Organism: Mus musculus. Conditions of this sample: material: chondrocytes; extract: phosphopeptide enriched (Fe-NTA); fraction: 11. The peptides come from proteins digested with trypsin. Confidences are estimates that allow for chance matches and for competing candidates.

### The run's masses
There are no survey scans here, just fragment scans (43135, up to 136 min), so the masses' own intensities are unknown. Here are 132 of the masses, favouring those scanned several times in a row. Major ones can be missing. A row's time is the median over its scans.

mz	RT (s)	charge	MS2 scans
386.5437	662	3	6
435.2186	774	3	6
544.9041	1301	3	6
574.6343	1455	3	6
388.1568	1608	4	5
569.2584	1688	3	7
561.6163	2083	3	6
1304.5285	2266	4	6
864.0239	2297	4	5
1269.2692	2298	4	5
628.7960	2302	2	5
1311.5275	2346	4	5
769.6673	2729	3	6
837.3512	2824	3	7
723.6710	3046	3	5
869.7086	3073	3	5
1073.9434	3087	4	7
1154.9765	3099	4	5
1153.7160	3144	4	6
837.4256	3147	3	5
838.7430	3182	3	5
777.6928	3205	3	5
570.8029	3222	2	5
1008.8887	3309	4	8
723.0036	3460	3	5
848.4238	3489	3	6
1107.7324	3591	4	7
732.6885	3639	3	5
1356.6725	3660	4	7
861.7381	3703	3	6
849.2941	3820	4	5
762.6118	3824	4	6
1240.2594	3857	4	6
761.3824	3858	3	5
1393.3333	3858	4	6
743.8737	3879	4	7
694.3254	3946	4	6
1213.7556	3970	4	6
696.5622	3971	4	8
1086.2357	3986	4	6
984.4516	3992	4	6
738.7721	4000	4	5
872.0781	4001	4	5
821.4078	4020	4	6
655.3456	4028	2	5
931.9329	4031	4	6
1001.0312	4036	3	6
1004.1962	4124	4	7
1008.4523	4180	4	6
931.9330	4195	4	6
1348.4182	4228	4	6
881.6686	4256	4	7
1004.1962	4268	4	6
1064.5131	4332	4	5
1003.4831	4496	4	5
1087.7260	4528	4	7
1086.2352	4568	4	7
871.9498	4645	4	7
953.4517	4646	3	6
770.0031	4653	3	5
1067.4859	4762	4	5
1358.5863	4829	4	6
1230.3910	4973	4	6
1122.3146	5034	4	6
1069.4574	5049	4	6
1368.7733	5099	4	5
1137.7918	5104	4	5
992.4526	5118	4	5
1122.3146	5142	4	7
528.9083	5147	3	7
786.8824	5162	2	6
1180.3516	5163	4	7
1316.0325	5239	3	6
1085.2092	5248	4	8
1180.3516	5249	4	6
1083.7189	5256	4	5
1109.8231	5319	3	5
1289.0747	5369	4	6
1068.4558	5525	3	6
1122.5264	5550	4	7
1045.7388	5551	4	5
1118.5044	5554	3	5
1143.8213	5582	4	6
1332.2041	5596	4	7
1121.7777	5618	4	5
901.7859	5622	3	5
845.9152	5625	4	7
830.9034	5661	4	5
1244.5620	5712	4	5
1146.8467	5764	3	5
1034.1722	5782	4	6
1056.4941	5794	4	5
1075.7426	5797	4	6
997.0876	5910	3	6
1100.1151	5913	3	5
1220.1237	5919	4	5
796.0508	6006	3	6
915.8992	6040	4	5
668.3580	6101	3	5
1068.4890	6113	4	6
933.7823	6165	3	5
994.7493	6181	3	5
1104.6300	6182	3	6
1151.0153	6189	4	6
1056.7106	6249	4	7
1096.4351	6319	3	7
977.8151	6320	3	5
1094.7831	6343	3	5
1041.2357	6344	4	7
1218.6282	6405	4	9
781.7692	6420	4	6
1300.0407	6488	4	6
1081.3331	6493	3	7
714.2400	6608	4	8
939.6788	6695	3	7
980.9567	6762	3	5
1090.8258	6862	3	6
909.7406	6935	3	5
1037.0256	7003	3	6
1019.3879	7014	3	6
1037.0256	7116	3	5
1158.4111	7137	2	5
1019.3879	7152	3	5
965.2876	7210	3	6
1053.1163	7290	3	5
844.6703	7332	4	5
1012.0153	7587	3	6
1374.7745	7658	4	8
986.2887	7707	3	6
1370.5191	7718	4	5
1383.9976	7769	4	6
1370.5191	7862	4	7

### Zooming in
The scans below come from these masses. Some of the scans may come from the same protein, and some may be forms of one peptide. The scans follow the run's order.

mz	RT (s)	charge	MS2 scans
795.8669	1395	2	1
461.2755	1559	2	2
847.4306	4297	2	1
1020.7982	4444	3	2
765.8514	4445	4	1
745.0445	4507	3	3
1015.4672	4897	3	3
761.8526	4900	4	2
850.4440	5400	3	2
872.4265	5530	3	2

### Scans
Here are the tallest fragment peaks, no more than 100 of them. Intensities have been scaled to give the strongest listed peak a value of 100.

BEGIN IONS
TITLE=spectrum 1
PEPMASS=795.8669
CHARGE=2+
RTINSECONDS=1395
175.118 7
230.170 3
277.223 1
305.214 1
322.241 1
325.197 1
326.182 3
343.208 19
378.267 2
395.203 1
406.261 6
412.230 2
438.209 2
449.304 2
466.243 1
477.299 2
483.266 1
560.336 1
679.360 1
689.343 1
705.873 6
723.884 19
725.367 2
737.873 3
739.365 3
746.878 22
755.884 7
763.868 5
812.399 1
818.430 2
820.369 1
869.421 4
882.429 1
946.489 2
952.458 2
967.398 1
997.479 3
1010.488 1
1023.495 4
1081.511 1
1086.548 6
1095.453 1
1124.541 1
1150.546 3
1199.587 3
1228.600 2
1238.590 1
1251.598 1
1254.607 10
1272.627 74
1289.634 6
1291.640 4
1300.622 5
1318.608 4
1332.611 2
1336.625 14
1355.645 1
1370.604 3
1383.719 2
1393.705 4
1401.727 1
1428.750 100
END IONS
Assigned peaks: 175.118 y1, 305.214 tag ion, 325.197 y3-H2O, 326.182 y3-NH3, 343.208 y3, 378.267 a1, 406.261 b1, 412.230 y4-H3PO4, 449.304 a2, 477.299 b2, 483.266 y5-H3PO4, 560.336 b3-CH4SO, 725.367 y7-H3PO4, 746.878 precursor-H3PO4^2, 763.868 precursor-CH4SO^2, 812.399 y8-H3PO4, 818.430 b6-CH4SO, 869.421 y9-H3PO4, 882.429 b6, 946.489 b7-CH4SO, 967.398 y9, 1010.488 b7, 1150.546 b9-H3PO4
Best candidate: [+304.2071]-TAM[+15.9949]GSNQAS[+79.9663]PAR [99%]

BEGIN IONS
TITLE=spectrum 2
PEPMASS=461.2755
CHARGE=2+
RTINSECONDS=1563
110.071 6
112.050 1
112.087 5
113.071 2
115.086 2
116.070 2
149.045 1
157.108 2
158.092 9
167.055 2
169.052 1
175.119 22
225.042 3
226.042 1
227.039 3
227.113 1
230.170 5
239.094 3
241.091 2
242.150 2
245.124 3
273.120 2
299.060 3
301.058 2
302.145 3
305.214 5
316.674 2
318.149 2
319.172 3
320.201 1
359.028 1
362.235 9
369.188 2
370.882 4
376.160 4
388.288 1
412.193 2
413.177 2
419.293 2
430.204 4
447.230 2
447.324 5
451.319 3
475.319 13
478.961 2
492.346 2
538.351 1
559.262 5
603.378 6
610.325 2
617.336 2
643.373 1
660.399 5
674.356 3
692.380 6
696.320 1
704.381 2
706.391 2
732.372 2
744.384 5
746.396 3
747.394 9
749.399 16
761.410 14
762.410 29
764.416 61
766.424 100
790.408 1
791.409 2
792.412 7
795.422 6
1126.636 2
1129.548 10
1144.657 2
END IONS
Assigned peaks: 112.087 imm R-NH3, 157.108 y1-H2O, 158.092 y1-NH3, 175.119 y1, 245.124 y2-NH3, 302.145 y3-NH3, 305.214 tag ion, 319.172 y3, 362.235 b1, 430.204 y5-NH3, 447.230 y5, 447.324 a2, 475.319 b2, 603.378 b4, 660.399 b5
Best candidate: [+304.2071]-GLGAGSR [98%]

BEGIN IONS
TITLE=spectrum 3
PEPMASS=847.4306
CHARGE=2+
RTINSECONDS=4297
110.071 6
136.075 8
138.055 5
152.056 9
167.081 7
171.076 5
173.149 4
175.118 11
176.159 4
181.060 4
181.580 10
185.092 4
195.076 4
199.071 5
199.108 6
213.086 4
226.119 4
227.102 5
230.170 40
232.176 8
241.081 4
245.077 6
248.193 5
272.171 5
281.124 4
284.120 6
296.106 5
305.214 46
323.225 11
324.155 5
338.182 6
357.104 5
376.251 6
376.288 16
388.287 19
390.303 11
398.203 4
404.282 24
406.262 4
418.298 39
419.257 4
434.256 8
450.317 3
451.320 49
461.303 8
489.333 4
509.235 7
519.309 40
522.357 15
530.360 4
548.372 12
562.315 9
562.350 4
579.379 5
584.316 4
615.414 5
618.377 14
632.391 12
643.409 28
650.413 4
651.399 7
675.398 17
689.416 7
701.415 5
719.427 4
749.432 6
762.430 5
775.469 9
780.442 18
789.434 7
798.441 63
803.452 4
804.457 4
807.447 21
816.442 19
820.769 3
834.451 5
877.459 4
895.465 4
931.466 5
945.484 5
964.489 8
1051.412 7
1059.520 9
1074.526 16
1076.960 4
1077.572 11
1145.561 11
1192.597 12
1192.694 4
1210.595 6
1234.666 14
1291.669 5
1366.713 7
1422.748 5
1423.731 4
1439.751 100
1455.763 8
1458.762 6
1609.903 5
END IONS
Assigned peaks: 305.214 tag ion, 376.288 a1, 404.282 b1, 451.320 y1, 519.309 b2, 522.357 y2, 632.391 b3, 651.399 y3, 701.415 b4-H3PO4, 762.430 y4-H2O, 780.442 y4, 798.441 precursor-H3PO4^2, 816.442 b5-H3PO4, 877.459 y5-H2O, 895.465 y5, 945.484 b6-H3PO4, 964.489 y6-H3PO4, 1074.526 b7-H3PO4, 1077.572 y7-H3PO4, 1145.561 b8-H3PO4, 1192.597 y8-H3PO4
Best candidate: [+304.2071]-VDLS[+79.9663]DEEAK[+304.2071] [99%]

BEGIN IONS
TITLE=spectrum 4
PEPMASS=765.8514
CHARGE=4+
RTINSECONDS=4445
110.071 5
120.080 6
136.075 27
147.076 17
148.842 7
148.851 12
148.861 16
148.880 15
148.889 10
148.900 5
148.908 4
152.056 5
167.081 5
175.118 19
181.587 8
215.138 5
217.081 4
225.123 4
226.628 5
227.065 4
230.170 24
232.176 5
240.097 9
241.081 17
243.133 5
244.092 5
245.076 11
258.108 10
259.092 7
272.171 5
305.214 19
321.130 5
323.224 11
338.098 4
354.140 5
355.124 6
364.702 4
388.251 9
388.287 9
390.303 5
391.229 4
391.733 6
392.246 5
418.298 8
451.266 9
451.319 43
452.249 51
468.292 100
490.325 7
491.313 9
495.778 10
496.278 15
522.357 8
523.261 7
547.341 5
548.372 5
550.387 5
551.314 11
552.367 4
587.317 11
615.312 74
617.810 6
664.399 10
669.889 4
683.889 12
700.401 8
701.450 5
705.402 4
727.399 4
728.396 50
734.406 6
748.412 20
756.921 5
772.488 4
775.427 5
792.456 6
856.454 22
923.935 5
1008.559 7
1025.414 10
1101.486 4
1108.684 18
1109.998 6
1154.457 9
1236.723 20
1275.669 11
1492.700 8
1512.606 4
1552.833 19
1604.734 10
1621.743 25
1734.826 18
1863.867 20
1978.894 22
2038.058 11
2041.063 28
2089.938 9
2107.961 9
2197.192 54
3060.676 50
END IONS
Assigned peaks: 136.075 imm Y, 175.118 y1, 305.214 tag ion, 451.266 y4-NH3, 452.249 b1, 468.292 y4, 495.778 y9-H3PO4^2, 551.314 b2-CH4SO, 587.317 a2, 615.312 b2, 617.810 y11-H3PO4^2, 664.399 b3-CH4SO, 700.401 a3, 705.402 y7-H3PO4, 728.396 b3, 792.456 b4-CH4SO, 856.454 b4, 1492.700 y13-H3PO4, 1621.743 y14-H3PO4, 1734.826 y15-H3PO4, 1863.867 y16-H3PO4, 1978.894 y17-H3PO4
Best candidate: [+304.2071]-M[+15.9949]YLQQDELEEEEDERGPT[+79.9663]PPVR [99%]

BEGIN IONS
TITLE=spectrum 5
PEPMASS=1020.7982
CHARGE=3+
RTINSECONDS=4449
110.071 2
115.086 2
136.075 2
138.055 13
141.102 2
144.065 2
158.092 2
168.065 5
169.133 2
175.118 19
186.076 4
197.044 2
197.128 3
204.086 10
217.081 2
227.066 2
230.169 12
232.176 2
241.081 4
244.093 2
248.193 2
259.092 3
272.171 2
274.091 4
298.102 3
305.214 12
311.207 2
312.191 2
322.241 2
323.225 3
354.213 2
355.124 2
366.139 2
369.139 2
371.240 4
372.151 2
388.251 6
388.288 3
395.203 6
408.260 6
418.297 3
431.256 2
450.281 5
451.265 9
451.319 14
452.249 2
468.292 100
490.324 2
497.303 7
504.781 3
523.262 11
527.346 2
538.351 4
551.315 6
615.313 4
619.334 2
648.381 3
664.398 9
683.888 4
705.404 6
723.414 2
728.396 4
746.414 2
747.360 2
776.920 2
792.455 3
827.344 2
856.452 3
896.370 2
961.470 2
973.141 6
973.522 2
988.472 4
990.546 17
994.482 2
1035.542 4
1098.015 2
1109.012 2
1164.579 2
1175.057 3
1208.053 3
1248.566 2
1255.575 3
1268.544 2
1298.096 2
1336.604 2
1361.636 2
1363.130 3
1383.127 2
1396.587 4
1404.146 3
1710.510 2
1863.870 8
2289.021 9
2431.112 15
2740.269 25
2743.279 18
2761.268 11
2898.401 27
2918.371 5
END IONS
The same neutral mass as scan 4, in a different charge state and at about the same time. Shared peaks include that scan's b1, b2, b3, b4, y1 and y4.
Assigned peaks: 136.075 imm Y, 158.092 y1-NH3, 175.118 y1, 305.214 tag ion, 354.213 y3-NH3, 371.240 y3, 372.151 int QQD, 431.256 y8-H3PO4^2, 450.281 y4-H2O, 451.265 y4-NH3, 452.249 b1, 468.292 y4, 551.315 b2-CH4SO, 615.313 b2, 648.381 y6-H3PO4, 664.398 b3-CH4SO, 705.404 y7-H3PO4, 728.396 b3, 792.455 b4-CH4SO, 856.452 b4, 990.546 y9-H3PO4, 1035.542 b6-CH4SO, 1164.579 b7-CH4SO, 1863.870 y16-H3PO4
Best candidate: [+304.2071]-M[+15.9949]YLQQDELEEEEDERGPT[+79.9663]PPVR [99%]

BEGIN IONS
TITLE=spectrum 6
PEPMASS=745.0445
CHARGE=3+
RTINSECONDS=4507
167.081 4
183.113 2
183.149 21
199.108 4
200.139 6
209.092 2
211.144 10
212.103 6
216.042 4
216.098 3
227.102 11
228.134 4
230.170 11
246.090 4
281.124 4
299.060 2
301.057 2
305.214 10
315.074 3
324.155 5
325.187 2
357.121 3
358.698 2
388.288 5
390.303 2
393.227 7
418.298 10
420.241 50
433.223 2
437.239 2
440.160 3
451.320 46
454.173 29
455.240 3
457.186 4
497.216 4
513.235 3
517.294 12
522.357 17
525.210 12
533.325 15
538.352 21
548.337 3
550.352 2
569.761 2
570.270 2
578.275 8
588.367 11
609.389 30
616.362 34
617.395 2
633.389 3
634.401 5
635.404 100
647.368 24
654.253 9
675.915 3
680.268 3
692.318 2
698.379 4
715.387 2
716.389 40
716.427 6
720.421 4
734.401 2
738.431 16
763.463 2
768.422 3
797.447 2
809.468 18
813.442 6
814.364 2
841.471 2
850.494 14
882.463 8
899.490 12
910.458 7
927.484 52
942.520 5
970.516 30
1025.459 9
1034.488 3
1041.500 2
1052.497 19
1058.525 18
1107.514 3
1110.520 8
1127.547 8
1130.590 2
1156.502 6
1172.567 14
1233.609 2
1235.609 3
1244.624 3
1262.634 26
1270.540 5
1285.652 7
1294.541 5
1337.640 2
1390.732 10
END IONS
Assigned peaks: 305.214 tag ion, 390.303 a1, 418.298 b1, 451.320 y1, 457.186 int PNMN, 533.325 b2, 538.352 y2, 570.270 int PNMNI, 617.395 y3-H2O, 635.404 y3, 647.368 b3, 716.389 b4-H3PO4, 763.463 y4, 813.442 b5-H3PO4, 814.364 b4, 850.494 y5, 927.484 b6-H3PO4, 1025.459 b6, 1058.525 b7-H3PO4, 1156.502 b7, 1172.567 b8-H3PO4, 1270.540 b8, 1285.652 b9-H3PO4
Best candidate: [+304.2071]-LDNS[+79.9663]PNMNISQPSK[+304.2071] [99%]

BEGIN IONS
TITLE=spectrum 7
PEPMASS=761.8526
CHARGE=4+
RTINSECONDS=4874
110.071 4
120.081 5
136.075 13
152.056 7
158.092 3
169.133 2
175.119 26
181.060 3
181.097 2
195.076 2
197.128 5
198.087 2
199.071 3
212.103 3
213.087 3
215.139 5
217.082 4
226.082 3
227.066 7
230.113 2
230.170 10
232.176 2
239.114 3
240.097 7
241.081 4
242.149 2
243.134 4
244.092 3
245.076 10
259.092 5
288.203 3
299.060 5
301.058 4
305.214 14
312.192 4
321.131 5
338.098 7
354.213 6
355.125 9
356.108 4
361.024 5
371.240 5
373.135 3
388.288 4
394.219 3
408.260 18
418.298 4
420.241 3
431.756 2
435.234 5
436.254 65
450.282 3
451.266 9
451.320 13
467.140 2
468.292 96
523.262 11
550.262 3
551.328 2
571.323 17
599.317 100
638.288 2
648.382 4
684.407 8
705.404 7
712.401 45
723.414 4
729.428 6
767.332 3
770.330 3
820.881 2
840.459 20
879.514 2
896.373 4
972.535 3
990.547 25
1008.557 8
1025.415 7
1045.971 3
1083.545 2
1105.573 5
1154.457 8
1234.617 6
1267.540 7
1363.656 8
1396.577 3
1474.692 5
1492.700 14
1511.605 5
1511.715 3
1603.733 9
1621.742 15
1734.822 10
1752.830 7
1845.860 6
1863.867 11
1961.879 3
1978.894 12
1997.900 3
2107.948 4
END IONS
Against scan 5, this peptide measures about 15.99 Da lighter. Shared peaks include scan 5's y1, y3 and y4. Shifted by that mass: that scan's b1 to 436.254, b2 to 599.317, b3 to 712.401, b4 to 840.459.
Assigned peaks: 136.075 imm Y, 158.092 y1-NH3, 169.133 int PV-CO, 175.119 y1, 197.128 int PV, 215.139 int EL-CO, 217.082 int DE-CO, 227.066 int DE-H2O, 241.081 int EE-H2O, 242.149 int LQ, 243.134 int EL, 244.092 int QD, 245.076 int DE, 259.092 int EE, 305.214 tag ion, 354.213 y3-NH3, 355.125 int QDE-H2O, 371.240 y3, 373.135 int QDE, 408.260 a1, 436.254 b1, 450.282 y4-H2O, 451.266 y4-NH3, 468.292 y4, 551.328 y5-H3PO4, 571.323 a2, 599.317 b2, 648.382 y6-H3PO4, 684.407 a3, 705.404 y7-H3PO4, 712.401 b3, 840.459 b4, 990.547 y9-H3PO4, 1083.545 b6, 1105.573 y10-H3PO4, 1234.617 y11-H3PO4, 1363.656 y12-H3PO4, 1492.700 y13-H3PO4, 1621.742 y14-H3PO4, 1734.822 y15-H3PO4, 1863.867 y16-H3PO4, 1978.894 y17-H3PO4
Best candidate: [+304.2071]-MYLQQDELEEEEDERGPT[+79.9663]PPVR [99%]

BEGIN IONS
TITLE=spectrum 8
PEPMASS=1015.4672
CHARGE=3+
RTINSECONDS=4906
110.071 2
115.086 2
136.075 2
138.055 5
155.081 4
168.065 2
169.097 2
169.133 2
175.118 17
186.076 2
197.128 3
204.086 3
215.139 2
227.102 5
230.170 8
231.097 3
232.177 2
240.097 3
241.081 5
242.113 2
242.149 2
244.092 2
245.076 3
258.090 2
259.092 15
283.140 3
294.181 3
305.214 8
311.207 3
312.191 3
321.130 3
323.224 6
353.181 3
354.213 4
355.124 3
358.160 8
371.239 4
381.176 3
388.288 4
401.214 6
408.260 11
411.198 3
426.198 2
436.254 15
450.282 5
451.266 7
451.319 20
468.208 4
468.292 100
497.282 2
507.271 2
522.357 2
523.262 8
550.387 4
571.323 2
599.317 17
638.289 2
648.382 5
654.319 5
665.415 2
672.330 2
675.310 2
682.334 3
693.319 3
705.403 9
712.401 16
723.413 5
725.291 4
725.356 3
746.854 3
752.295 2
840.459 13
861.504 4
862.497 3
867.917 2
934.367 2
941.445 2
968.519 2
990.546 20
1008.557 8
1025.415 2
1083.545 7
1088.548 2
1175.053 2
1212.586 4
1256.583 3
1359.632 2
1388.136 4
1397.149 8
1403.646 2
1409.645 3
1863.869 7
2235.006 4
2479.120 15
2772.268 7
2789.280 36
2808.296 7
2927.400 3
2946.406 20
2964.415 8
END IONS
Same neutral mass as scan 7, in a different charge state. Shared peaks include that scan's b1, b2, b3, b4, b6, y1, y3 and y4.
Assigned peaks: 136.075 imm Y, 155.081 int GP, 169.133 int PV-CO, 175.118 y1, 197.128 int PV, 231.097 int EE-CO, 241.081 int EE-H2O, 242.149 int LQ, 244.092 int QD, 245.076 int DE, 259.092 int EE, 294.181 int PPV, 305.214 tag ion, 354.213 y3-NH3, 358.160 int DEL, 371.239 y3, 408.260 a1, 436.254 b1, 450.282 y4-H2O, 451.266 y4-NH3, 468.292 y4, 571.323 a2, 599.317 b2, 648.382 y6-H3PO4, 682.334 y12-H3PO4^2, 705.403 y7-H3PO4, 712.401 b3, 746.854 y13-H3PO4^2, 840.459 b4, 861.504 y8-H3PO4, 867.917 y15-H3PO4^2, 968.519 b5, 990.546 y9-H3PO4, 1083.545 b6, 1212.586 b7, 1863.869 y16-H3PO4, 2235.006 y19-H3PO4, 2479.120 b18-H3PO4
Best candidate: [+304.2071]-MYLQQDELEEEEDERGPT[+79.9663]PPVR [99%]

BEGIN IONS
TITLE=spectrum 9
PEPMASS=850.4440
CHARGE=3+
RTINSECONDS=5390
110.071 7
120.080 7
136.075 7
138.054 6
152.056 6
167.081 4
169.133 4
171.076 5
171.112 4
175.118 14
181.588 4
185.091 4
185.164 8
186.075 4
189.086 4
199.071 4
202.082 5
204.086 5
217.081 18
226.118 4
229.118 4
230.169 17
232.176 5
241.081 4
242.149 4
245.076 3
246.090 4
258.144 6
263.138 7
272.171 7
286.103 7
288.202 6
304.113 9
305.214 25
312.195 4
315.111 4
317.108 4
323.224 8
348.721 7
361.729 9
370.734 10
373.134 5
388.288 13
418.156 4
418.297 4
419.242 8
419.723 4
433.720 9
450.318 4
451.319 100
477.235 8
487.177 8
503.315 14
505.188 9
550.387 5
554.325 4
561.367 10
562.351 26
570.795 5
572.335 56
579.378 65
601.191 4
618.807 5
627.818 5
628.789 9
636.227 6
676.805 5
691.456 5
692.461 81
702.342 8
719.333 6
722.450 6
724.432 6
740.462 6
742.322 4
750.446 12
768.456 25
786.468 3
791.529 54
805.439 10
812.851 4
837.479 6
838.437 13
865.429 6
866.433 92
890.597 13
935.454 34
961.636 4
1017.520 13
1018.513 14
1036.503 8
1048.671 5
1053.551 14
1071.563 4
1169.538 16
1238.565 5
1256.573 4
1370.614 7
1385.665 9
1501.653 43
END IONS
Assigned peaks: 171.076 int ST-H2O, 171.112 int AV, 189.086 int ST, 199.071 int TD-H2O, 202.082 int SN, 217.081 int TD, 242.149 int IQ, 246.090 int NM, 258.144 int SAV, 286.103 int STD-H2O, 304.113 int STD, 305.214 tag ion, 317.108 int DSN, 418.156 int TDSN, 451.319 y1, 503.315 b2, 561.367 y2-H2O, 562.351 y2-NH3, 572.335 b3-H3PO4, 579.378 y2, 692.461 y3, 768.456 b5-H3PO4, 791.529 y4, 838.437 a5, 866.433 b5, 890.597 y5, 935.454 b6-H2O, 961.636 y6, 1036.503 b7-H2O, 1048.671 y7, 1071.563 b8-H3PO4, 1169.538 b8, 1238.565 b9-H2O, 1256.573 b9, 1370.614 b10, 1501.653 b11
Best candidate: [+304.2071]-PTS[+79.9663]PVSTDSNMSAVVIQK[+304.2071] [99%]

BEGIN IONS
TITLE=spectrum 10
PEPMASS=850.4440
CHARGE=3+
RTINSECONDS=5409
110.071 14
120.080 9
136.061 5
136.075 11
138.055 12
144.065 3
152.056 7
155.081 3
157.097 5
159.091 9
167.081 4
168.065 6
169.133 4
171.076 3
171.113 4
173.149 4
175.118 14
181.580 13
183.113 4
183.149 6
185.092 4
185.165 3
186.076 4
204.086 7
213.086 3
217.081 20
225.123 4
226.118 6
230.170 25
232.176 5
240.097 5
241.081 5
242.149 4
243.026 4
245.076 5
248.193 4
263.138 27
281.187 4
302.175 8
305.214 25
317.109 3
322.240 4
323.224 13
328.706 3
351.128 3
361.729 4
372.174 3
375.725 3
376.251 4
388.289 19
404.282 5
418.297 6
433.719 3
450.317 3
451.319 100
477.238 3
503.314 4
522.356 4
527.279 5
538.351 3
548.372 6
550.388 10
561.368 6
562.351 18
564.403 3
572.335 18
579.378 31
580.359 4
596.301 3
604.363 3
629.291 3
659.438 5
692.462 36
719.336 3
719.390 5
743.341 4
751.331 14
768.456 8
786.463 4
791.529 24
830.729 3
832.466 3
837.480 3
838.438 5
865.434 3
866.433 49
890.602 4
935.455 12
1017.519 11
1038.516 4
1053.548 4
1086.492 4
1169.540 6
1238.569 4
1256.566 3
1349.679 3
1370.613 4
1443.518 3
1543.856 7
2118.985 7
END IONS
The same precursor as scan 9 and at about the same time. Recurring here: scan 9's b8, b9, b10, y1, y2, y3, y4 and y5.
Assigned peaks: 305.214 tag ion, 317.109 int DSN, 451.319 y1, 503.314 b2, 561.368 y2-H2O, 562.351 y2-NH3, 572.335 b3-H3PO4, 579.378 y2, 692.462 y3, 768.456 b5-H3PO4, 791.529 y4, 838.438 a5, 866.433 b5, 890.602 y5, 935.455 b6-H2O, 1169.540 b8, 1238.569 b9-H2O, 1256.566 b9, 1370.613 b10
Best candidate: [+304.2071]-PTS[+79.9663]PVSTDSNMSAVVIQK[+304.2071] [98%]

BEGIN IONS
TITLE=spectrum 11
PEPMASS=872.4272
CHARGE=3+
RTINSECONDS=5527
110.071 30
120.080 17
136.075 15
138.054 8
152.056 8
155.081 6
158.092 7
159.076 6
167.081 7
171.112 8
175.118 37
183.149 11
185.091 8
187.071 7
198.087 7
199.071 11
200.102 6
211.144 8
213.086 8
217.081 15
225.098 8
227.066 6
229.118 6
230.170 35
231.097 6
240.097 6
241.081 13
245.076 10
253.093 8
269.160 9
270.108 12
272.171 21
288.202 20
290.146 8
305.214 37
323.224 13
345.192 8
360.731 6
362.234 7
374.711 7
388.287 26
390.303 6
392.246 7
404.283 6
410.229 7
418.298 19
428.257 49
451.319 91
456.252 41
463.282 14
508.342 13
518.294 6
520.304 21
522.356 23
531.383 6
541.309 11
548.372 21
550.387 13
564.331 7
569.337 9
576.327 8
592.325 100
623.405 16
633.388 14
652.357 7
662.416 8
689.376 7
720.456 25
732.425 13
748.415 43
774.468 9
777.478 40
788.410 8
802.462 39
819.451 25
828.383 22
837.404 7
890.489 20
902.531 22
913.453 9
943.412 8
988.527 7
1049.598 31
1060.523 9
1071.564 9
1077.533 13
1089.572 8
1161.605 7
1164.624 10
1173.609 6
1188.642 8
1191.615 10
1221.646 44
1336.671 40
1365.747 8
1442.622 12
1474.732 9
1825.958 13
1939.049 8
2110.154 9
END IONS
Assigned peaks: 136.075 imm Y, 305.214 tag ion, 404.283 b1, 451.319 y1, 508.342 y2, 548.372 a3, 633.388 b4, 748.415 b5
Best candidate: [+304.2071]-VTAGDM[+15.9949]GSYTC[+57.0215]VAEN[+0.9840]MVGK[+304.2071] [45%]

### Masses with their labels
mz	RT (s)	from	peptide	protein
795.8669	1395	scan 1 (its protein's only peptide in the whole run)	[+304.2071]-TAM[+15.9949]GSNQAS[+79.9663]PAR	Niban1 (rests on one peptide)
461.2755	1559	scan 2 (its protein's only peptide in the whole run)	[+304.2071]-GLGAGSR	Uncharacterized protein (Q8C800) (rests on one peptide)
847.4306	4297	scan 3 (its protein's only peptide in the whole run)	[+304.2071]-VDLS[+79.9663]DEEAK[+304.2071]	Pold3 (rests on one peptide)
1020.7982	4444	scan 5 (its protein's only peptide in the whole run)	[+304.2071]-M[+15.9949]YLQQDELEEEEDERGPT[+79.9663]PPVR	Robo1 (rests on one peptide)
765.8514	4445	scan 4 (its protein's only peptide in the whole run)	[+304.2071]-M[+15.9949]YLQQDELEEEEDERGPT[+79.9663]PPVR	Robo1 (rests on one peptide)
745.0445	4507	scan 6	[+304.2071]-LDNS[+79.9663]PNMNISQPSK[+304.2071]	Ncoa3
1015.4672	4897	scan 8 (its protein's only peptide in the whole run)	[+304.2071]-MYLQQDELEEEEDERGPT[+79.9663]PPVR	Robo1 (rests on one peptide)
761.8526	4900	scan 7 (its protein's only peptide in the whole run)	[+304.2071]-MYLQQDELEEEEDERGPT[+79.9663]PPVR	Robo1 (rests on one peptide)
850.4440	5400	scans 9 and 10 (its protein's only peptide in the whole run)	[+304.2071]-PTS[+79.9663]PVSTDSNMSAVVIQK[+304.2071]	Robo1 (rests on one peptide)
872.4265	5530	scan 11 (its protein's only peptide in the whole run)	[+304.2071]-VTAGDM[+15.9949]GSYTC[+57.0215]VAEN[+0.9840]MVGK[+304.2071] (only a guess)	Robo1, if the peptide is right (rests on one peptide)

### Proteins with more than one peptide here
- Scans 4, 5, 7, 8, 9 and 10: 2 peptides of Roundabout guidance receptor 1 (Robo1, A0A338P6F7). These scans cover residues 1194-1215 and 1411-1428 of its 1622 residues. Scan 11 may belong here too.